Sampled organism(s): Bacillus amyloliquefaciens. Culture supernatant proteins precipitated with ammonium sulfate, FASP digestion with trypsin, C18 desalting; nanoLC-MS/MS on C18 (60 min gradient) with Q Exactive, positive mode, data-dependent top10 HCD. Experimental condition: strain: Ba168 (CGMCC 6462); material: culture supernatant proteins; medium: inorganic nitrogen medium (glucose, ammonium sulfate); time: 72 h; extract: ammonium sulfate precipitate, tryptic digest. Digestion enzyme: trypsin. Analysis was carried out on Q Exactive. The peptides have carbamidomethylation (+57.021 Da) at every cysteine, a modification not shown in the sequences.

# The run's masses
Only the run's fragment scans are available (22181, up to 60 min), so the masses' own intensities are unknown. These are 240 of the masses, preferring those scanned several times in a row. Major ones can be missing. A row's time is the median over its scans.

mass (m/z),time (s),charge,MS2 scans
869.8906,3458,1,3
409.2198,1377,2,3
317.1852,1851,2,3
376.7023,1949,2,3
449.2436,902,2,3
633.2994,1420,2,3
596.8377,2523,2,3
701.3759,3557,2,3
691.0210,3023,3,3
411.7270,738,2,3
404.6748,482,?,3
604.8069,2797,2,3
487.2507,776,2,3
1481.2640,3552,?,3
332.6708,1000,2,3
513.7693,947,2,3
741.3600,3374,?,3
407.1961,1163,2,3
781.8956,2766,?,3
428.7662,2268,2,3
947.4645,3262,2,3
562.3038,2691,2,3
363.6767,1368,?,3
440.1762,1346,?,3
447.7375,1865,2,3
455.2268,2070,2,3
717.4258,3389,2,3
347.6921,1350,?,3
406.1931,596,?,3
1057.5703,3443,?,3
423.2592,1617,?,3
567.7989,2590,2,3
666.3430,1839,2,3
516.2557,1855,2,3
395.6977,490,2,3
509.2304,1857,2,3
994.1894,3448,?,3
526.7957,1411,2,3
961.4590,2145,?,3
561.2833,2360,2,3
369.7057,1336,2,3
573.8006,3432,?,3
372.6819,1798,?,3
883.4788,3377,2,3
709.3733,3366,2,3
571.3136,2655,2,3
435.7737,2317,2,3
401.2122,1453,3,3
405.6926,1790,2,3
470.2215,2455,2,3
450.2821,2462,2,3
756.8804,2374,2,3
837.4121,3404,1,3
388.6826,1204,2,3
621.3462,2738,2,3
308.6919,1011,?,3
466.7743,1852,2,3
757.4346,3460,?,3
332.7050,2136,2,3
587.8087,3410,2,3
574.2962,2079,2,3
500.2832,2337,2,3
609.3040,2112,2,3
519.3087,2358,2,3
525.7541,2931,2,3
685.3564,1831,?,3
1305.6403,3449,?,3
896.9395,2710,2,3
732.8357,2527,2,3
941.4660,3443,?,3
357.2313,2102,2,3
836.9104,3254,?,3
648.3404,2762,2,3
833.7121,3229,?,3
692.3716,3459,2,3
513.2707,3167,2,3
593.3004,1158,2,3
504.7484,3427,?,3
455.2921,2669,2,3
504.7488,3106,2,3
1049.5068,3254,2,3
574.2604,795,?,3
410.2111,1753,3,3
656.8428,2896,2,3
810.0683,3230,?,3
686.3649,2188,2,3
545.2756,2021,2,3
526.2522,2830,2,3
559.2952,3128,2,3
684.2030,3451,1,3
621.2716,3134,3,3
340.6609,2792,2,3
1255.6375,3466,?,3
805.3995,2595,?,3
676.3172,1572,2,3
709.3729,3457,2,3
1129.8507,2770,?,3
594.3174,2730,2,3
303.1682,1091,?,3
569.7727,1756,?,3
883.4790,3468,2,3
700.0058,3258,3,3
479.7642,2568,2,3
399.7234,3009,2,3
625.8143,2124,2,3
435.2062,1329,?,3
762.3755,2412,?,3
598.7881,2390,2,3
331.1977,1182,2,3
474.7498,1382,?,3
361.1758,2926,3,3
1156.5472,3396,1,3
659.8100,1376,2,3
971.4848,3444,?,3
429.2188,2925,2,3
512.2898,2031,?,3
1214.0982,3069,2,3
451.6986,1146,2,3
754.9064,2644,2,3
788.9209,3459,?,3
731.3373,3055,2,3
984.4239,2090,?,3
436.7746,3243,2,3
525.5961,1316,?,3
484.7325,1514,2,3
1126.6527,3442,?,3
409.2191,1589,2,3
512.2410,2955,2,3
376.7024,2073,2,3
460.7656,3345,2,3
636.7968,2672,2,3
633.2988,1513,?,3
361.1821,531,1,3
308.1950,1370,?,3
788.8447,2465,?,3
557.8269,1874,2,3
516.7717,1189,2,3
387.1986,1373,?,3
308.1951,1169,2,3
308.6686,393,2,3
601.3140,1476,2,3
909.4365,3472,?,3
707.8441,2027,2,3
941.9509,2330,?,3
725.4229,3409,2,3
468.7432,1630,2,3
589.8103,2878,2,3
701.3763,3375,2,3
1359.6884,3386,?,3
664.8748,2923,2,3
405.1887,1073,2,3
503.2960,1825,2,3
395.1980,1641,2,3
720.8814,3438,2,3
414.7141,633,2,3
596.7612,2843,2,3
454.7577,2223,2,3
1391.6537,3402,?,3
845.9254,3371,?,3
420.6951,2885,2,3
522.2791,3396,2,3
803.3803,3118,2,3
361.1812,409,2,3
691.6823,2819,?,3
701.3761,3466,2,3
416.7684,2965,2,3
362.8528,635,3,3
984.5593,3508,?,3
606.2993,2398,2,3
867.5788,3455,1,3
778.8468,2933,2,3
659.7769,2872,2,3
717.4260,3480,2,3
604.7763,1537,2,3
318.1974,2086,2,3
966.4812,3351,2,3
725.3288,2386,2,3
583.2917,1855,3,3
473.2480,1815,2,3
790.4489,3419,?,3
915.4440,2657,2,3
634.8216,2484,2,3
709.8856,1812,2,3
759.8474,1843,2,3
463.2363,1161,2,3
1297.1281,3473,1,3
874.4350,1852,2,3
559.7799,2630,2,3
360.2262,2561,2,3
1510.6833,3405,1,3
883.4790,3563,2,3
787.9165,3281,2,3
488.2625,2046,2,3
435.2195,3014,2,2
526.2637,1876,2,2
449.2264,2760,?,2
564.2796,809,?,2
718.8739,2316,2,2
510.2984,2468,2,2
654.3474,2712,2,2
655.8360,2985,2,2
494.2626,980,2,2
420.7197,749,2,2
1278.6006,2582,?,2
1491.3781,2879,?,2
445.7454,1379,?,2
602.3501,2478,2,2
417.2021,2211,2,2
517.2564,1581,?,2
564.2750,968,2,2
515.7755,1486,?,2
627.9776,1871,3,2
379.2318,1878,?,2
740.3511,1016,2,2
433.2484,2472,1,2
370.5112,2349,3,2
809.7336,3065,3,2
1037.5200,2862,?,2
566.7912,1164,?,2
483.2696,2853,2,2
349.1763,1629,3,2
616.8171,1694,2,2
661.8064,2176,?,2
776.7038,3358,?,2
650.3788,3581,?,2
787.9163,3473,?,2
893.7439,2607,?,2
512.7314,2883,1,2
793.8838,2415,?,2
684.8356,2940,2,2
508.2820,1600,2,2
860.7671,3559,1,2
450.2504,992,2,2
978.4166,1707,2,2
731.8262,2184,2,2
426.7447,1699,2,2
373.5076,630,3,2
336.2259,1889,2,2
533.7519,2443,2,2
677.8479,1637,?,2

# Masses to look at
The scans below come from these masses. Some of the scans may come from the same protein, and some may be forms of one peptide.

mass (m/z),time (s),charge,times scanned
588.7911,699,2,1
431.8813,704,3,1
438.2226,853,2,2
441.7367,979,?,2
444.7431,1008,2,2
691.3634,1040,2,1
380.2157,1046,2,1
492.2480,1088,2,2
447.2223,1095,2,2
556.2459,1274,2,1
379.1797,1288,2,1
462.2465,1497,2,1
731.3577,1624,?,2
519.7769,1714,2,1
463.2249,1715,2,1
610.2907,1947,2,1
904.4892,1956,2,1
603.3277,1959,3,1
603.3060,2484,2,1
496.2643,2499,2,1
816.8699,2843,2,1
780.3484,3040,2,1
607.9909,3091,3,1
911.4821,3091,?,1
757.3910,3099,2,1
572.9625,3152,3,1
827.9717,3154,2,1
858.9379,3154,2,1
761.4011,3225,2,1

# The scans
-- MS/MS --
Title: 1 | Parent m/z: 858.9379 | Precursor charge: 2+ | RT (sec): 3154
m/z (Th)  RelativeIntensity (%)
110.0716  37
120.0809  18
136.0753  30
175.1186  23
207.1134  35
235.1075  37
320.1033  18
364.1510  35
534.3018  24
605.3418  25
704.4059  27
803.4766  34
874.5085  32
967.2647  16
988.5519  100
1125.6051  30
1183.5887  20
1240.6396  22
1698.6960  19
Shortlist:
1. SFELDHNAVVAPYVR - almost certain
From: S-ribosylhomocysteine lyase (luxS, A0A0D7XUY4)
Peak assignments: 110.0716 imm H, 120.0809 imm F, 136.0753 imm Y, 175.1186 y1, 207.1134 a2, 235.1075 b2, 364.1510 b3, 534.3018 y4, 605.3418 y5, 704.4059 y6, 803.4766 y7, 874.5085 y8, 988.5519 y9, 1125.6051 y10, 1183.5887 b11, 1240.6396 y11

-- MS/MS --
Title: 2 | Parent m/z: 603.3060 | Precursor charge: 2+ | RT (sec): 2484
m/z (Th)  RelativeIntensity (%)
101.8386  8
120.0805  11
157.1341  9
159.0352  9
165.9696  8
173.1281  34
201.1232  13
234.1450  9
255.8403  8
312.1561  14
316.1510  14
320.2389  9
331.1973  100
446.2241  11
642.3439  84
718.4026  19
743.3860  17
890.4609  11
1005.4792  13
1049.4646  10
Shortlist:
1. LSDFTPVDPSK - almost certain
From: LTA synthase family protein (PV946_19290, A0AAP4DJX1)
Peak assignments: 120.0805 imm F, 173.1281 a2, 201.1232 b2, 234.1450 y2, 312.1561 internal-PVD, 316.1510 b3, 331.1973 y3, 446.2241 y4, 642.3439 y6, 743.3860 y7, 890.4609 y8, 1005.4792 y9

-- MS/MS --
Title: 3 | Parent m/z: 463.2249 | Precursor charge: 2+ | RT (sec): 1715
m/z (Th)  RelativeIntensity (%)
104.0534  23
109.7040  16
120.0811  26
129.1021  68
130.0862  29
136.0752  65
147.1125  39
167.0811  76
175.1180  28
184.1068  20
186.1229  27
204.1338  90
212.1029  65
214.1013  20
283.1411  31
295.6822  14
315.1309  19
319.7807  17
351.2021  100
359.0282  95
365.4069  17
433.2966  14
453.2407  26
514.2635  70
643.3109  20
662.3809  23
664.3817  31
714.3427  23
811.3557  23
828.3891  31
Shortlist:
1. PNAEYFGK - almost certain
From: LTA synthase family protein (PV946_19290, A0AAP4DJX1)
Peak assignments: 120.0811 imm F, 129.1021 y1-H2O, 130.0862 y1-NH3, 136.0752 imm Y, 147.1125 y1, 184.1068 a2, 186.1229 y2-H2O, 204.1338 y2, 212.1029 b2, 283.1411 b3, 315.1309 internal-NAE, 351.2021 y3, 514.2635 y4, 643.3109 y5, 714.3427 y6, 811.3557 y7-NH3, 828.3891 y7

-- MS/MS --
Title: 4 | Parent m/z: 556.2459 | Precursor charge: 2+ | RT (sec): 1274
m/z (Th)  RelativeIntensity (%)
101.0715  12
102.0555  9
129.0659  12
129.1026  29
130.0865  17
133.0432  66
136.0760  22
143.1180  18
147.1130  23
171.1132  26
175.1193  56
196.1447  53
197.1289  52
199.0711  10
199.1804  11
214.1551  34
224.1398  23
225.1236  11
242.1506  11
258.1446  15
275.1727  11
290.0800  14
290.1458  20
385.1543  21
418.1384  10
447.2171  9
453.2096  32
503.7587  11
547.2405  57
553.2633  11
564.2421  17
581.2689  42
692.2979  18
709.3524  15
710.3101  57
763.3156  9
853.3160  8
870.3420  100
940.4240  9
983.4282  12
Shortlist:
1. QLCEQYDR - almost certain
From: NAD(P)H-dependent oxidoreductase (ywrO, M9TKJ5)
Peak assignments: 101.0715 a1, 102.0555 imm E, 133.0432 imm C(cam), 136.0760 imm Y, 175.1193 y1, 214.1551 a2, 224.1398 b2-H2O, 225.1236 b2-NH3, 242.1506 b2, 290.0800 internal-CE, 290.1458 y2, 385.1543 b3-NH3, 418.1384 internal-CEQ, 453.2096 y3, 547.2405 parent-H2O 2+, 564.2421 y4-NH3, 581.2689 y4, 692.2979 y5-H2O, 710.3101 y5, 853.3160 y6-NH3, 870.3420 y6, 983.4282 y7

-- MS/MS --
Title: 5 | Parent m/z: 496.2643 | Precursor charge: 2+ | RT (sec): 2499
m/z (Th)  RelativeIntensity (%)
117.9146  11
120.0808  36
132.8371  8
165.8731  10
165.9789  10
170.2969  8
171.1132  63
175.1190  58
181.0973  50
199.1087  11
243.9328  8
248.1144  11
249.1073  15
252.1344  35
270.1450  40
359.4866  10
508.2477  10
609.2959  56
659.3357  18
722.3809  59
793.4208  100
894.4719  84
Shortlist:
1. PTALTFADR - almost certain
From: Tryptophan synthase beta chain (trpB, A2RH53)
Peak assignments: 120.0808 imm F, 171.1132 a2, 175.1190 y1, 181.0973 b2-H2O, 199.1087 b2, 252.1344 b3-H2O, 270.1450 b3, 508.2477 y4, 609.2959 y5, 722.3809 y6, 793.4208 y7, 894.4719 y8

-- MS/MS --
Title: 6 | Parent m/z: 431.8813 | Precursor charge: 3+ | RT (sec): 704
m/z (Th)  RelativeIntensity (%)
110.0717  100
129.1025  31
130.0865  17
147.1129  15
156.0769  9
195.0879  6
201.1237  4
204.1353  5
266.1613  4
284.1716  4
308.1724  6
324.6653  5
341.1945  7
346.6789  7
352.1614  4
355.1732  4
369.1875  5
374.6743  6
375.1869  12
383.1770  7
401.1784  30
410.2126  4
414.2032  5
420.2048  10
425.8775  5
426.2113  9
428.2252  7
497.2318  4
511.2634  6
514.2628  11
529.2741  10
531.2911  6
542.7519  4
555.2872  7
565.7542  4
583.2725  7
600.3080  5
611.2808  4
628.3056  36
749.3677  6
Shortlist:
1. REDLNHTGSHK - almost certain
From: Tryptophan synthase beta chain (trpB, A2RH53)
Peak assignments: 110.0717 imm H, 129.1025 y1-H2O, 130.0865 y1-NH3, 147.1129 y1, 266.1613 y2-H2O, 284.1716 y2, 324.6653 y6-H2O 2+, 374.6743 b6-NH3 2+, 401.1784 b3, 410.2126 y4-H2O, 425.8775 parent-H2O 3+, 428.2252 y4, 497.2318 b4-NH3, 511.2634 y5-H2O, 514.2628 b4, 529.2741 y5, 565.7542 b10-NH3 2+, 600.3080 a5, 611.2808 b5-NH3, 628.3056 b5

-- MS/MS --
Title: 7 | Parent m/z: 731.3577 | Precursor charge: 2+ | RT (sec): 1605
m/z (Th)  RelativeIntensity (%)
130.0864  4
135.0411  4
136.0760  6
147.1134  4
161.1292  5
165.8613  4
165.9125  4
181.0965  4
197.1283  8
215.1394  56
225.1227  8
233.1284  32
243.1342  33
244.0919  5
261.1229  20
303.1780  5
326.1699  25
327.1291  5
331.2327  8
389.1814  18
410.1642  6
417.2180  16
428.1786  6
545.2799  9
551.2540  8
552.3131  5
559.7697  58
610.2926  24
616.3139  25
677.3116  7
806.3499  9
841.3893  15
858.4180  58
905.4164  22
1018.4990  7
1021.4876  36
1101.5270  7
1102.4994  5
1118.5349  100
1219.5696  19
Shortlist:
1. EITPYQNAQNQR - almost certain
From: LTA synthase family protein (PV946_19290, A0AAP4DJX1)
Peak assignments: 136.0760 imm Y, 215.1394 a2, 225.1227 b2-H2O, 233.1284 internal-PY-CO, 243.1342 b2, 261.1229 internal-PY, 303.1780 y2, 326.1699 b3-H2O, 389.1814 internal-PYQ, 417.2180 y3, 545.2799 y4, 551.2540 y9-NH3 2+, 559.7697 y9 2+, 610.2926 y10 2+, 616.3139 y5, 841.3893 y7-NH3, 858.4180 y7, 1021.4876 y8, 1118.5349 y9, 1219.5696 y10
Likely co-fragmented peptide: ENTTIVEGAGDTEK (2+), giving 147.1134 y1, 244.0919 b2, 677.3116 y7, 806.3499 y8, 905.4164 y9, 1018.4990 y10

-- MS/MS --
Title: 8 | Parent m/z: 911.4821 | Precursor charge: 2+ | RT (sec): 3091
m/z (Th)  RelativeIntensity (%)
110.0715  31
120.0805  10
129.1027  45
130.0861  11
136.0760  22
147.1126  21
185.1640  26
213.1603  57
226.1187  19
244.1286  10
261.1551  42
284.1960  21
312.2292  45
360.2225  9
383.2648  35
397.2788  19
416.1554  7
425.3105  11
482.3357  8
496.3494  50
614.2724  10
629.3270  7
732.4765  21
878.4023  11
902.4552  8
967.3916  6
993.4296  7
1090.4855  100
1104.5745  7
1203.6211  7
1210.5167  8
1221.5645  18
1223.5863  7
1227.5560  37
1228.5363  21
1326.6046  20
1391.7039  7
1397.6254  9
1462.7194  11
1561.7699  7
Shortlist:
1. VLVLAVHPDMDNSAVNK - almost certain
From: NAD(P)H-dependent oxidoreductase (ywrO, M9TKJ5)
Peak assignments: 110.0715 imm H, 129.1027 y1-H2O, 130.0861 y1-NH3, 147.1126 y1, 185.1640 a2, 213.1603 b2, 244.1286 y2-NH3, 261.1551 y2, 284.1960 internal-VLA, 312.2292 b3, 360.2225 y3, 383.2648 internal-VLAV, 397.2788 internal-LVLA, 425.3105 b4, 496.3494 b5, 614.2724 y11 2+, 732.4765 b7, 878.4023 y8, 993.4296 y9, 1090.4855 y10, 1210.5167 y11-NH3, 1227.5560 y11, 1326.6046 y12, 1391.7039 b13, 1397.6254 y13, 1462.7194 b14

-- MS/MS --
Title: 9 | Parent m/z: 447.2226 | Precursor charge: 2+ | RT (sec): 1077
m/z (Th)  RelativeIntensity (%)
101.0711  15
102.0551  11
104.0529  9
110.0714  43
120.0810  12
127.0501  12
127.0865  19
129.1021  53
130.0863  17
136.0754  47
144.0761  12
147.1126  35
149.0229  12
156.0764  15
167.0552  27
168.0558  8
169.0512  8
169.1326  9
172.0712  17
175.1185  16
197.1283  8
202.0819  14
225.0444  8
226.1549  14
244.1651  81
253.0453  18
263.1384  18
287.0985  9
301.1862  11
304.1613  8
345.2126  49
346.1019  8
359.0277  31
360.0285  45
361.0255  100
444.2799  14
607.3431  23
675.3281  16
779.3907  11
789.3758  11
Shortlist:
1. NGDYVTPK - almost certain
From: LTA synthase family protein (PV946_19290, A0AAP4DJX1)
Peak assignments: 129.1021 y1-H2O, 130.0863 y1-NH3, 136.0754 imm Y, 144.0761 a2, 147.1126 y1, 172.0712 b2, 226.1549 y2-H2O, 244.1651 y2, 287.0985 b3, 345.2126 y3, 444.2799 y4, 607.3431 y5, 779.3907 y7

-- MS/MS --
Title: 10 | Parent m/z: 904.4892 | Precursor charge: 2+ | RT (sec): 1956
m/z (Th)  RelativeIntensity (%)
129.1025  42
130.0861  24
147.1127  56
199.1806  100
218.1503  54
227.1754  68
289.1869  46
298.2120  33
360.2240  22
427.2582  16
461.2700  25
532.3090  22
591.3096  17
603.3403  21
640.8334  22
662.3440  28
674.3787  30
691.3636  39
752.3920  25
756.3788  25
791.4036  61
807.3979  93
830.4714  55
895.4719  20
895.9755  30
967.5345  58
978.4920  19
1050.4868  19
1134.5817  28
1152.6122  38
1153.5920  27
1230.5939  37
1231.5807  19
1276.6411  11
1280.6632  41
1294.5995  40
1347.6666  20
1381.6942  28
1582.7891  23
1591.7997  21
Shortlist:
1. IIAETGAGQHGVAAATAAAK - almost certain
From: Tryptophan synthase beta chain (trpB, A2RH53)
Peak assignments: 129.1025 y1-H2O, 130.0861 y1-NH3, 147.1127 y1, 199.1806 a2, 218.1503 y2, 227.1754 b2, 289.1869 y3, 298.2120 b3, 360.2240 y4, 427.2582 b4, 461.2700 y5, 532.3090 y6, 603.3403 y7, 640.8334 y15 2+, 674.3787 y8, 691.3636 y16 2+, 791.4036 y18 2+, 830.4714 y10, 895.4719 parent-H2O 2+, 895.9755 parent-NH3 2+, 967.5345 y11, 978.4920 b10, 1134.5817 b12, 1152.6122 y13, 1276.6411 b14, 1280.6632 y15, 1381.6942 y16

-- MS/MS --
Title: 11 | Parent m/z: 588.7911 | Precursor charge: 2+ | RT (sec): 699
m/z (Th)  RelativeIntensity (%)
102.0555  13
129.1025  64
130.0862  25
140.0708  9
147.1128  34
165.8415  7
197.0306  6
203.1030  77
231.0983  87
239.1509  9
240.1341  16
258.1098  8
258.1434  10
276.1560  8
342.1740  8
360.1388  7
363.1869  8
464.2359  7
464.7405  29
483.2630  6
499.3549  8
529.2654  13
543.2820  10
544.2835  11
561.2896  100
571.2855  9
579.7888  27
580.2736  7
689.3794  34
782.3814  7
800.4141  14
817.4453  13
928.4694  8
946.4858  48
Shortlist:
1. TEEQKPTSEK - almost certain
From: Signal peptidase I (sipS2, P41025)
Peak assignments: 102.0555 imm E, 129.1025 y1-H2O, 130.0862 y1-NH3, 147.1128 y1, 203.1030 a2, 231.0983 b2, 258.1098 internal-EQ, 258.1434 y2-H2O, 276.1560 y2, 360.1388 b3, 363.1869 y3, 464.2359 y4, 464.7405 y8-H2O 2+, 529.2654 y9-H2O 2+, 543.2820 y5-H2O, 561.2896 y5, 579.7888 parent-H2O 2+, 580.2736 parent-NH3 2+, 689.3794 y6, 800.4141 y7-NH3, 817.4453 y7, 928.4694 y8-H2O, 946.4858 y8

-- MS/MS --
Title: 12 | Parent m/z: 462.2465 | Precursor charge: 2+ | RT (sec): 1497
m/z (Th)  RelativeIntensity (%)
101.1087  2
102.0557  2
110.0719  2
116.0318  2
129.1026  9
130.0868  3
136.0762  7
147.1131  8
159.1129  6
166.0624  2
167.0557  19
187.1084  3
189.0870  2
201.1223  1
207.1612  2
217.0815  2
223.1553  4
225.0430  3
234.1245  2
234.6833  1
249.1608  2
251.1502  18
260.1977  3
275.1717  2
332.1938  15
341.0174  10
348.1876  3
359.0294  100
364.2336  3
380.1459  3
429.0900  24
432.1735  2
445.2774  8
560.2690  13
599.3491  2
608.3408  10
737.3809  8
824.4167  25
Shortlist:
1. VSEYLGGAK - almost certain
From: Tryptophan synthase beta chain (trpB, A2RH53)
Peak assignments: 101.1087 imm K, 102.0557 imm E, 129.1026 y1-H2O, 130.0868 y1-NH3, 136.0762 imm Y, 147.1131 y1, 159.1129 a2, 187.1084 b2, 201.1223 y2-NH3, 275.1717 y3, 332.1938 y4, 380.1459 internal-SEY, 445.2774 y5, 608.3408 y6, 737.3809 y7, 824.4167 y8

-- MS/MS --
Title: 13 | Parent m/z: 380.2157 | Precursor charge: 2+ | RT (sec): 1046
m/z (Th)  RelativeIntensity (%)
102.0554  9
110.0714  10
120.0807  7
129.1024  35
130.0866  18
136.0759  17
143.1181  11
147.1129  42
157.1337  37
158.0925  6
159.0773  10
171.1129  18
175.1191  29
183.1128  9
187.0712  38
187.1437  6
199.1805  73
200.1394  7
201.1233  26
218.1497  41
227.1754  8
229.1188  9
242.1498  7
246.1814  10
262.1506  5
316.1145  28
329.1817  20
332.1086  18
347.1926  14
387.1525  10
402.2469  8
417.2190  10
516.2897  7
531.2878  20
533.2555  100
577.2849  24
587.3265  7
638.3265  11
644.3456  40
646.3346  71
Shortlist:
1. IIGEEAK - highly likely
From: Tryptophan synthase beta chain (trpB, A2RH53)
Peak assignments: 102.0554 imm E, 129.1024 y1-H2O, 130.0866 y1-NH3, 147.1129 y1, 159.0773 internal-GE-CO, 187.0712 internal-GE, 199.1805 a2, 200.1394 y2-H2O, 201.1233 y2-NH3, 218.1497 y2, 227.1754 b2, 316.1145 internal-GEE, 329.1817 y3-H2O, 347.1926 y3, 387.1525 internal-GEEA, 533.2555 y5, 646.3346 y6
Likely co-fragmented peptide: LGAVQNR (2+), giving 171.1129 b2, 175.1191 y1, 242.1498 b3, 417.2190 y3, 516.2897 y4, 587.3265 y5, 644.3456 y6

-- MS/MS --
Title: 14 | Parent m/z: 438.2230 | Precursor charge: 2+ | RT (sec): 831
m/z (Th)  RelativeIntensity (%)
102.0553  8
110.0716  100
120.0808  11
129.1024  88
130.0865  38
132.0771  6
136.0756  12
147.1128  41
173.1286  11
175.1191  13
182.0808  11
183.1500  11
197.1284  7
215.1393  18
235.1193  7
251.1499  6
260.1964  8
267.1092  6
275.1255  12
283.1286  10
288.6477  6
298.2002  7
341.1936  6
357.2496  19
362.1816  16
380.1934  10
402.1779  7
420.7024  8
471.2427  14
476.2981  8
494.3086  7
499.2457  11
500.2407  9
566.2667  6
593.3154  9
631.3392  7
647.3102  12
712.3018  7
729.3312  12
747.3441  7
Shortlist: unknown

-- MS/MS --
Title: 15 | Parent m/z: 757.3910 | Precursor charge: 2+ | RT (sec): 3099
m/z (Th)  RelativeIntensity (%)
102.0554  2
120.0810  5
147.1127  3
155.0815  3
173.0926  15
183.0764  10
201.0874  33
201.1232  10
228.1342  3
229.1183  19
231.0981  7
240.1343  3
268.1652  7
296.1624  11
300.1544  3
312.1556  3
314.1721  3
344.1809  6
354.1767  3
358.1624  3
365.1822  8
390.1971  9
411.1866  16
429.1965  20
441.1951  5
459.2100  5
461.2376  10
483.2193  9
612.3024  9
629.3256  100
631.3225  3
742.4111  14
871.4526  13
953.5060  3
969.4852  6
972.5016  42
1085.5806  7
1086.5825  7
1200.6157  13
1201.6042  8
Shortlist:
1. EAIDITEIPAANEK - almost certain
From: S-ribosylhomocysteine lyase (luxS, A0A0D7XUY4)
Peak assignments: 102.0554 a1, 147.1127 y1, 173.0926 a2, 183.0764 b2-H2O, 201.0874 b2, 201.1232 internal-ID-CO, 229.1183 internal-ID, 231.0981 internal-TE, 240.1343 internal-PAA, 296.1624 b3-H2O, 300.1544 internal-AID, 314.1721 b3, 344.1809 internal-ITE, 354.1767 internal-PAAN, 390.1971 y3, 411.1866 b4-H2O, 429.1965 b4, 459.2100 internal-DITE, 461.2376 y4, 483.2193 internal-PAANE, 612.3024 y6-NH3, 629.3256 y6, 742.4111 y7, 871.4526 y8, 972.5016 y9, 1085.5806 y10, 1086.5825 y10 isotope, 1200.6157 y11

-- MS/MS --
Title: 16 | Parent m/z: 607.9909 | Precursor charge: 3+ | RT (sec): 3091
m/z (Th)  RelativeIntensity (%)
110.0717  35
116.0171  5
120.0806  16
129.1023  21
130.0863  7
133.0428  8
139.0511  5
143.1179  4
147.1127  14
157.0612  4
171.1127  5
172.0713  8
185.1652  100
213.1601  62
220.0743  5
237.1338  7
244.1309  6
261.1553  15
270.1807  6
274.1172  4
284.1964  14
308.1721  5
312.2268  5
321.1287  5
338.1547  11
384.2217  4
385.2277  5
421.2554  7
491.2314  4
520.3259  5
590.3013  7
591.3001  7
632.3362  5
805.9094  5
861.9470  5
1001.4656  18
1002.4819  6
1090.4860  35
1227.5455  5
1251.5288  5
The same neutral mass as scan 8, at another charge and at about the same time. The peaks in common include scan 8's b2, b3, y1, y2, y10 and y11.
Shortlist:
1. VLVLAVHPDMDNSAVNK - almost certain
From: NAD(P)H-dependent oxidoreductase (ywrO, M9TKJ5)
Peak assignments: 110.0717 imm H, 129.1023 y1-H2O, 130.0863 y1-NH3, 143.1179 internal-AV-CO, 147.1127 y1, 171.1127 internal-AV, 185.1652 a2, 213.1601 b2, 237.1338 internal-VH, 244.1309 y2-NH3, 261.1553 y2, 284.1964 internal-VLA, 308.1721 internal-AVH, 312.2268 b3, 421.2554 internal-LAVH, 632.3362 y6, 861.9470 y16 2+, 1090.4860 y10, 1227.5455 y11

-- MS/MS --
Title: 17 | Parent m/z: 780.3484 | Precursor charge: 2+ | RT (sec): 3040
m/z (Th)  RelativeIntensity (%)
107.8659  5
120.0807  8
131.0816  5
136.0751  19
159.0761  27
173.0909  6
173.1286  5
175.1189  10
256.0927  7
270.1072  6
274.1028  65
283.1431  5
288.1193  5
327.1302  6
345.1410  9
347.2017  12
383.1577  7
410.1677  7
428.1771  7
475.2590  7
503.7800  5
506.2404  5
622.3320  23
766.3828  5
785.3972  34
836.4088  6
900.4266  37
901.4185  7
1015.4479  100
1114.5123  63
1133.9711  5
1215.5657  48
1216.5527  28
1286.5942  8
Shortlist:
1. TGDATVDDYFQTAR - almost certain
From: LTA synthase family protein (PV946_19290, A0AAP4DJX1)
Peak assignments: 120.0807 imm F, 131.0816 a2, 136.0751 imm Y, 159.0761 b2, 173.0909 internal-AT, 175.1189 y1, 256.0927 b3-H2O, 270.1072 internal-DAT-H2O, 274.1028 b3, 288.1193 internal-DAT, 327.1302 b4-H2O, 345.1410 b4, 347.2017 y3, 428.1771 b5-H2O, 475.2590 y4, 622.3320 y5, 785.3972 y6, 900.4266 y7, 1015.4479 y8, 1114.5123 y9, 1215.5657 y10, 1286.5942 y11

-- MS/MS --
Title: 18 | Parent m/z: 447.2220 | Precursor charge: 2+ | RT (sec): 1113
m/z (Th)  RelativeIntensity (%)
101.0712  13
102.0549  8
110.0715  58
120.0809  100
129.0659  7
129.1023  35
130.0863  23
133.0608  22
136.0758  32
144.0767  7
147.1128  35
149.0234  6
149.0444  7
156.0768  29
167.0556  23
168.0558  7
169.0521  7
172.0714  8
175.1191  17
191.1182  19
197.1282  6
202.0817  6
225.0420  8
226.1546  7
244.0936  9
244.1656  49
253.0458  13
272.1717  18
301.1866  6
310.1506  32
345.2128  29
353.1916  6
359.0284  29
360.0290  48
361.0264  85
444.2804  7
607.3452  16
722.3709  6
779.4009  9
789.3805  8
Same precursor as scan 9. Shared peaks include that scan's b2, y1, y2, y3, y4 and y5.
Shortlist:
1. NGDYVTPK - almost certain
From: LTA synthase family protein (PV946_19290, A0AAP4DJX1)
Peak assignments: 129.1023 y1-H2O, 130.0863 y1-NH3, 136.0758 imm Y, 144.0767 a2, 147.1128 y1, 172.0714 b2, 226.1546 y2-H2O, 244.1656 y2, 345.2128 y3, 444.2804 y4, 607.3452 y5, 722.3709 y6

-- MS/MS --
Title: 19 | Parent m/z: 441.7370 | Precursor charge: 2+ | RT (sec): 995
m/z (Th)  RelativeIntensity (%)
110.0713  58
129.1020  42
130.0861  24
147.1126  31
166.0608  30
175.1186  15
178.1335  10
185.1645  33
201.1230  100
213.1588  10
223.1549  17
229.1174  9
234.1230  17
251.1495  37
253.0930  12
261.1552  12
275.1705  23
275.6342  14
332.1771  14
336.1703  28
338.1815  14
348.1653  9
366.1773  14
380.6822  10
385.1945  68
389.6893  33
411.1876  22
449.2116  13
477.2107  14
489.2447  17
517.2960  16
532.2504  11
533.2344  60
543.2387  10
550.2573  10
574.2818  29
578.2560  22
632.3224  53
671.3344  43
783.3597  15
Shortlist:
1. LHDLEGAK - almost certain
From: S-ribosylhomocysteine lyase (luxS, A0A0D7XUY4)
Peak assignments: 110.0713 imm H, 129.1020 y1-H2O, 130.0861 y1-NH3, 147.1126 y1, 201.1230 y2-NH3, 223.1549 a2, 229.1174 internal-DL, 251.1495 b2, 253.0930 internal-HD, 275.1705 y3, 338.1815 a3, 348.1653 b3-H2O, 366.1773 b3, 385.1945 y7 2+, 517.2960 y5, 632.3224 y6

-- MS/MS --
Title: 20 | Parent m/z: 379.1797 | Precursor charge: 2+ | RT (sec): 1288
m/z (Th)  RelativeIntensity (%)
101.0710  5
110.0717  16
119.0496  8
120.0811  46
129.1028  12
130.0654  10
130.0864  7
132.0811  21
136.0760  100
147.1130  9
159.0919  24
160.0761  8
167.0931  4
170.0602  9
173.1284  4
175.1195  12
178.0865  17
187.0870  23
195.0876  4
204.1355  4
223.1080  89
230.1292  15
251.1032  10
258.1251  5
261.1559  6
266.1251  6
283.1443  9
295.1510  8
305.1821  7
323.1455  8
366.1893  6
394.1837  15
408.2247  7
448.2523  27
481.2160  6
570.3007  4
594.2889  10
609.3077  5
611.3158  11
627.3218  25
Shortlist:
1. YGEFGGK - highly likely
From: Tryptophan synthase beta chain (trpB, A2RH53)
Peak assignments: 120.0811 imm F, 129.1028 y1-H2O, 130.0864 y1-NH3, 136.0760 imm Y, 147.1130 y1, 204.1355 y2, 261.1559 y3, 408.2247 y4, 594.2889 y6

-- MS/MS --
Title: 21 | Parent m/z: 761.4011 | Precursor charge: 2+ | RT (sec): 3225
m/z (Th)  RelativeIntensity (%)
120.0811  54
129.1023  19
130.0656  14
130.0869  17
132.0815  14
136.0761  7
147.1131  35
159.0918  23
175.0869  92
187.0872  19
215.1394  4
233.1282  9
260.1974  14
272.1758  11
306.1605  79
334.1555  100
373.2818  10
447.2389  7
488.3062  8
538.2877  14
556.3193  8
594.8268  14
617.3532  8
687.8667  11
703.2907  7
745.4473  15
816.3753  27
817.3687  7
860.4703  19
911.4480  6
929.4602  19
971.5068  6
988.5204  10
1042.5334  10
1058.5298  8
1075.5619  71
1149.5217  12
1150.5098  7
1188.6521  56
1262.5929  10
Shortlist:
1. FWLSQDKEDLLK - almost certain
From: S-ribosylhomocysteine lyase (luxS, A0A0D7XUY4)
Peak assignments: 120.0811 imm F, 129.1023 y1-H2O, 130.0869 y1-NH3, 147.1131 y1, 159.0918 imm W, 260.1974 y2, 306.1605 a2, 334.1555 b2, 373.2818 y3, 447.2389 b3, 488.3062 y4, 538.2877 y9 2+, 594.8268 y10 2+, 617.3532 y5, 687.8667 y11 2+, 745.4473 y6, 860.4703 y7, 971.5068 y8-NH3, 988.5204 y8, 1058.5298 y9-NH3, 1075.5619 y9, 1149.5217 b9, 1188.6521 y10, 1262.5929 b10

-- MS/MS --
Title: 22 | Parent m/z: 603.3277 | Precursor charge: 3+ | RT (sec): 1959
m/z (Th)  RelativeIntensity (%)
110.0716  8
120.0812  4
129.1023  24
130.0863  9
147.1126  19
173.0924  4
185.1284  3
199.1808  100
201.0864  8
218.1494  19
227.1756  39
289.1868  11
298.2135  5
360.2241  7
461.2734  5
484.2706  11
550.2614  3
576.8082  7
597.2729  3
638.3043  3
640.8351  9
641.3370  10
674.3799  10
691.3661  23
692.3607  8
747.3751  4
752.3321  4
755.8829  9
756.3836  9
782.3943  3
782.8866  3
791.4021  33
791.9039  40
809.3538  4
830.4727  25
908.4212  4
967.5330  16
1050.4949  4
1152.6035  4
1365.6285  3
The same neutral mass as scan 10, in a different charge state and at about the same time. The peaks in common include scan 10's y5, y8, y10, y11, y13, y15 2+, y16 2+ and y18 2+.
Shortlist:
1. IIAETGAGQHGVAAATAAAK - almost certain
From: Tryptophan synthase beta chain (trpB, A2RH53)
Peak assignments: 110.0716 imm H, 129.1023 y1-H2O, 130.0863 y1-NH3, 147.1126 y1, 173.0924 internal-AT, 185.1284 internal-IA, 199.1808 a2, 201.0864 internal-AE, 218.1494 y2, 227.1756 b2, 289.1868 y3, 298.2135 b3, 360.2241 y4, 461.2734 y5, 484.2706 y11 2+, 576.8082 y13 2+, 640.8351 y15 2+, 641.3370 y15 2+ isotope, 674.3799 y8, 691.3661 y16 2+, 747.3751 y17-NH3 2+, 755.8829 y17 2+, 756.3836 y17 2+ isotope, 782.3943 y18-H2O 2+, 782.8866 y18-NH3 2+, 791.4021 y18 2+, 791.9039 y18 2+ isotope, 830.4727 y10, 967.5330 y11, 1152.6035 y13

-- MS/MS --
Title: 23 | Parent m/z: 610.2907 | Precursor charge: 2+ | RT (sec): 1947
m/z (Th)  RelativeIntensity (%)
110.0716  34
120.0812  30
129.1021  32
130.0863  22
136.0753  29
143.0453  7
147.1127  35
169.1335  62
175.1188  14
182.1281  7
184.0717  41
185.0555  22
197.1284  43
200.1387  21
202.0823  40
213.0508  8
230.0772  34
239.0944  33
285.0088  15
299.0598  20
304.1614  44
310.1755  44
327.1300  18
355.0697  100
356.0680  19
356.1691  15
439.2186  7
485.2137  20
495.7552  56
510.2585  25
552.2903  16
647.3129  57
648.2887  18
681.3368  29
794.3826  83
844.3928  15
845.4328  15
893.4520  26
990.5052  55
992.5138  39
Shortlist:
1. NDPVFHAEYK - almost certain
From: Tryptophan synthase beta chain (trpB, A2RH53)
Peak assignments: 110.0716 imm H, 120.0812 imm F, 129.1021 y1-H2O, 130.0863 y1-NH3, 136.0753 imm Y, 147.1127 y1, 169.1335 internal-PV-CO, 197.1284 internal-PV, 202.0823 a2, 213.0508 b2-NH3, 230.0772 b2, 310.1755 y2, 327.1300 b3, 356.1691 internal-FHA, 439.2186 y3, 485.2137 internal-FHAE, 495.7552 y8 2+, 510.2585 y4, 552.2903 internal-PVFHA, 647.3129 y5, 681.3368 internal-PVFHAE, 794.3826 y6, 893.4520 y7, 990.5052 y8

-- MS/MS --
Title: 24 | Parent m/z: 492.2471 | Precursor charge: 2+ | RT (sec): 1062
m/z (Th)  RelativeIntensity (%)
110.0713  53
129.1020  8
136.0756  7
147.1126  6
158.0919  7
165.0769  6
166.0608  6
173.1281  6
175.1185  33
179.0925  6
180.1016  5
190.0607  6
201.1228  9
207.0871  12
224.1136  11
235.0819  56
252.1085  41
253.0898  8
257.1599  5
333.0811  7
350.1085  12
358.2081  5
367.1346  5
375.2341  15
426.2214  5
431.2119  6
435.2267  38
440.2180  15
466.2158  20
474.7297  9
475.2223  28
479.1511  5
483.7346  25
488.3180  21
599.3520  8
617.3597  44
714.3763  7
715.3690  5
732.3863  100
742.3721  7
Shortlist:
1. NHDEITVR - almost certain
From: NAD(P)H-dependent oxidoreductase (ywrO, M9TKJ5)
Peak assignments: 110.0713 imm H, 158.0919 y1-NH3, 173.1281 internal-TV-CO, 175.1185 y1, 201.1228 internal-TV, 224.1136 a2, 235.0819 b2-NH3, 252.1085 b2, 257.1599 y2-NH3, 350.1085 b3-NH3, 358.2081 y3-NH3, 367.1346 b3, 375.2341 y3, 426.2214 y7-H2O 2+, 435.2267 y7 2+, 479.1511 b4-NH3, 483.7346 parent-NH3 2+, 488.3180 y4, 599.3520 y5-H2O, 617.3597 y5, 714.3763 y6-H2O, 732.3863 y6

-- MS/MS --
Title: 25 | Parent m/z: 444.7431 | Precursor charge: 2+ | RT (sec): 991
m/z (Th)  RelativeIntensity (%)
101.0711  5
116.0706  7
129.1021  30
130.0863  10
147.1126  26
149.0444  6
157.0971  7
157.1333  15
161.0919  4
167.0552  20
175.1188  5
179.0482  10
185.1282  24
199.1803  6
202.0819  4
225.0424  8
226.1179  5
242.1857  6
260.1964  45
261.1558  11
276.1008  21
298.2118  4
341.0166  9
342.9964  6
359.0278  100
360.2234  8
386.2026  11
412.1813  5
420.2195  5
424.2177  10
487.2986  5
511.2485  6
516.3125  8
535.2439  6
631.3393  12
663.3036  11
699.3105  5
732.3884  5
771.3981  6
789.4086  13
Shortlist:
1. VGTDGVVNK - almost certain
From: S-ribosylhomocysteine lyase (luxS, A0A0D7XUY4)
Peak assignments: 129.1021 a2, 130.0863 y1-NH3, 147.1126 y1, 157.0971 b2, 261.1558 y2, 360.2234 y3, 386.2026 y8-H2O 2+, 412.1813 b5-H2O, 511.2485 b6-H2O, 516.3125 y5, 631.3393 y6, 732.3884 y7, 771.3981 y8-H2O, 789.4086 y8

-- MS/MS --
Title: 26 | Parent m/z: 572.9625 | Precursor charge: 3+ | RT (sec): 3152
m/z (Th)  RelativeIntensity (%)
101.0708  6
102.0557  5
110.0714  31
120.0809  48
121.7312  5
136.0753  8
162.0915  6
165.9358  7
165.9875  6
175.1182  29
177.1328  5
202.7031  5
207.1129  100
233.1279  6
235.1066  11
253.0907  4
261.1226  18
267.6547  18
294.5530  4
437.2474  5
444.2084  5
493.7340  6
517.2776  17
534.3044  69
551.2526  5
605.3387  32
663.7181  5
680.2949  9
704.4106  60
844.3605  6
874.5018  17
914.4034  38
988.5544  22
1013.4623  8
Same neutral mass as scan 1, at another charge and at about the same time. The peaks in common include that scan's b2, y1, y4, y5, y6, y8 and y9.
Shortlist:
1. SFELDHNAVVAPYVR - almost certain
From: S-ribosylhomocysteine lyase (luxS, A0A0D7XUY4)
Peak assignments: 102.0557 imm E, 110.0714 imm H, 120.0809 imm F, 136.0753 imm Y, 175.1182 y1, 207.1129 a2, 233.1279 internal-PY-CO, 235.1066 b2, 253.0907 internal-DH, 261.1226 internal-PY, 267.6547 y4 2+, 437.2474 y3, 517.2776 y4-NH3, 534.3044 y4, 605.3387 y5, 704.4106 y6, 874.5018 y8, 914.4034 b8, 988.5544 y9, 1013.4623 b9

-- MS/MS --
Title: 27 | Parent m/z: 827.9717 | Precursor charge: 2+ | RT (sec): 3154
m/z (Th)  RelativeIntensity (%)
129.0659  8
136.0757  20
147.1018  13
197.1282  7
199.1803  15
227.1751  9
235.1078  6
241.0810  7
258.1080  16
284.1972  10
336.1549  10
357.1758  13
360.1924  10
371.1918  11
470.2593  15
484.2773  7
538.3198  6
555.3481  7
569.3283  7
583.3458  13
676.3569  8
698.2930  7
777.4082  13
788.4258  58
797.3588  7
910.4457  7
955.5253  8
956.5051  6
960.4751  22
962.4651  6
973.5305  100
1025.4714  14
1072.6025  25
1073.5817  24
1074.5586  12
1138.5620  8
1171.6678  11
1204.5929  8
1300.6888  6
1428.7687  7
Shortlist:
1. LLGAEVVPVTSGNGTLK - almost certain
From: Tryptophan synthase beta chain (trpB, A2RH53)
Peak assignments: 129.0659 internal-GA, 197.1282 internal-VP, 199.1803 a2, 227.1751 b2, 258.1080 internal-GAE, 284.1972 b3, 357.1758 internal-GAEV, 371.1918 internal-LGAE, 484.2773 b5, 555.3481 a6, 583.3458 b6, 676.3569 y7, 777.4082 y8, 955.5253 y10-H2O, 956.5051 y10-NH3, 973.5305 y10, 1072.6025 y11, 1171.6678 y12, 1428.7687 y15

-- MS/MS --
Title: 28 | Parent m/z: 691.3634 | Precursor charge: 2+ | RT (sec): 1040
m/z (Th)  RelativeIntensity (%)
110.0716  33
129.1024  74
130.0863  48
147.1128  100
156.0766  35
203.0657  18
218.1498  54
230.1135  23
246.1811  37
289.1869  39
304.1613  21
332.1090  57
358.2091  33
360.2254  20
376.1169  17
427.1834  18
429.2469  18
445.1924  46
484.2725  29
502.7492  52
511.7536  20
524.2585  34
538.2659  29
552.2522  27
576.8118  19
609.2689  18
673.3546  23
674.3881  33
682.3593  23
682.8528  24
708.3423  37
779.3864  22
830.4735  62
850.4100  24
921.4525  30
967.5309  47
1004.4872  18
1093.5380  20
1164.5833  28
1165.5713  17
Relative to scan 22, the neutral mass is about 426.25 Da lighter. Shared peaks include scan 22's y2, y3, y4, y8, y10, y11, y11 2+ and y13 2+.
Shortlist:
1. TGAGQHGVAAATAAAK - almost certain
From: Tryptophan synthase beta chain (trpB, A2RH53)
Peak assignments: 110.0716 imm H, 129.1024 y1-H2O, 130.0863 y1-NH3, 147.1128 y1, 218.1498 y2, 230.1135 b3, 289.1869 y3, 360.2254 y4, 484.2725 y11 2+, 502.7492 b12-H2O 2+, 511.7536 b12 2+, 524.2585 a6, 538.2659 b13-H2O 2+, 552.2522 b6, 576.8118 y13 2+, 609.2689 b7, 674.3881 y8, 682.3593 parent-H2O 2+, 682.8528 parent-NH3 2+, 708.3423 b8, 779.3864 b9, 830.4735 y10, 850.4100 b10, 921.4525 b11, 967.5309 y11, 1004.4872 b12-H2O, 1093.5380 b13, 1164.5833 b14

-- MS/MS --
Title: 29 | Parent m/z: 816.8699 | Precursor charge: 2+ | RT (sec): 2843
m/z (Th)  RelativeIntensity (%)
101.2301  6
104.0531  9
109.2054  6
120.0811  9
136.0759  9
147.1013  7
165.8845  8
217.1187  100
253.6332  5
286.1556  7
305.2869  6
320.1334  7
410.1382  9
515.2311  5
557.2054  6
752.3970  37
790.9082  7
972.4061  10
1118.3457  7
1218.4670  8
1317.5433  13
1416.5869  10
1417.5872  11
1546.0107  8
Shortlist:
1. GGVNHTYGGEMDVVPT - highly likely
From: LTA synthase family protein (PV946_19290, A0AAP4DJX1)
Peak assignments: 104.0531 imm M, 136.0759 imm Y, 217.1187 y2, 972.4061 b10, 1218.4670 b12, 1317.5433 b13

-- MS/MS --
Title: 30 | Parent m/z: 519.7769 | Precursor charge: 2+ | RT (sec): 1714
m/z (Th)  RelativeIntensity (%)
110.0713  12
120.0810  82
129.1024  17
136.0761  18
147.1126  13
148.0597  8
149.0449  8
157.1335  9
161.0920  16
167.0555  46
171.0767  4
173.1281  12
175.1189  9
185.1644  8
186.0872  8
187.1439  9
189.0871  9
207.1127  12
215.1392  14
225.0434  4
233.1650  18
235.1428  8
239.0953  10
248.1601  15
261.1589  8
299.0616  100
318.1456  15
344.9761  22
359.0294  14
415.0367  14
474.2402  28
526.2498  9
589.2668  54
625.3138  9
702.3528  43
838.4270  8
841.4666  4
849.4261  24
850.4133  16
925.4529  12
Shortlist:
1. ISNVVYDTK - highly likely
From: LTA synthase family protein (PV946_19290, A0AAP4DJX1)
Peak assignments: 129.1024 y1-H2O, 136.0761 imm Y, 147.1126 y1, 173.1281 a2, 248.1601 y2, 526.2498 y4, 625.3138 y5, 838.4270 y7, 925.4529 y8

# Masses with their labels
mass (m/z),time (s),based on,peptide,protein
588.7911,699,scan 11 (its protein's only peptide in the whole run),TEEQKPTSEK,sipS2 (rests on one peptide)
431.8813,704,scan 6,REDLNHTGSHK,trpB
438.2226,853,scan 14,unassigned,-
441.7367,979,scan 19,LHDLEGAK,luxS
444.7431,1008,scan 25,VGTDGVVNK,luxS
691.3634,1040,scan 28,TGAGQHGVAAATAAAK,trpB
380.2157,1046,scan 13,IIGEEAK,trpB
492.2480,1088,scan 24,NHDEITVR,ywrO
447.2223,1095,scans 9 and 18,NGDYVTPK,LTA synthase family protein (A0AAP4DJX1)
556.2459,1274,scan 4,QLCEQYDR,ywrO
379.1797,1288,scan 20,YGEFGGK,trpB
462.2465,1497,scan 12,VSEYLGGAK,trpB
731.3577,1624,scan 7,EITPYQNAQNQR,LTA synthase family protein (A0AAP4DJX1)
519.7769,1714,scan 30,ISNVVYDTK,LTA synthase family protein (A0AAP4DJX1)
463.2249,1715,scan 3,PNAEYFGK,LTA synthase family protein (A0AAP4DJX1)
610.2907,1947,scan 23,NDPVFHAEYK,trpB
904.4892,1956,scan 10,IIAETGAGQHGVAAATAAAK,trpB
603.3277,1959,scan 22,IIAETGAGQHGVAAATAAAK,trpB
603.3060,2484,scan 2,LSDFTPVDPSK,LTA synthase family protein (A0AAP4DJX1)
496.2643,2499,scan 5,PTALTFADR,trpB
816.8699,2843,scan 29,GGVNHTYGGEMDVVPT,LTA synthase family protein (A0AAP4DJX1)
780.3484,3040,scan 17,TGDATVDDYFQTAR,LTA synthase family protein (A0AAP4DJX1)
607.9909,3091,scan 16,VLVLAVHPDMDNSAVNK,ywrO
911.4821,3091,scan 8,VLVLAVHPDMDNSAVNK,ywrO
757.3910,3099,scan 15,EAIDITEIPAANEK,luxS
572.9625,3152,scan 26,SFELDHNAVVAPYVR,luxS
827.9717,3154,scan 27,LLGAEVVPVTSGNGTLK,trpB
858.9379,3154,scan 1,SFELDHNAVVAPYVR,luxS
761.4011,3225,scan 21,FWLSQDKEDLLK,luxS

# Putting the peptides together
- Scans 1, 15, 19, 21, 25 and 26: 5 peptides of S-ribosylhomocysteine lyase (luxS, A0A0D7XUY4). These scans cover residues 6-20, 27-35, 111-124, 131-138 and 143-154 of its 157 residues.
- Scans 2, 3, 7, 9, 17, 18, 29 and 30: 7 peptides of LTA synthase family protein (PV946_19290, A0AAP4DJX1). These scans cover residues 233-240, 430-443, 491-502, 514-529, 561-568, 572-580 and 619-629 of its 642 residues.
- Scans 4, 8, 16 and 24: 3 peptides of NAD(P)H-dependent oxidoreductase (ywrO, M9TKJ5). These scans cover residues 3-19, 27-34 and 52-59 of its 174 residues.
- Scans 5, 6, 10, 12, 13, 20, 22, 23, 27 and 28: 9 peptides of Tryptophan synthase beta chain (trpB, A2RH53). These scans cover residues 11-17, 39-48, 58-75, 80-90, 109-128, 154-170 and 210-216 of its 400 residues.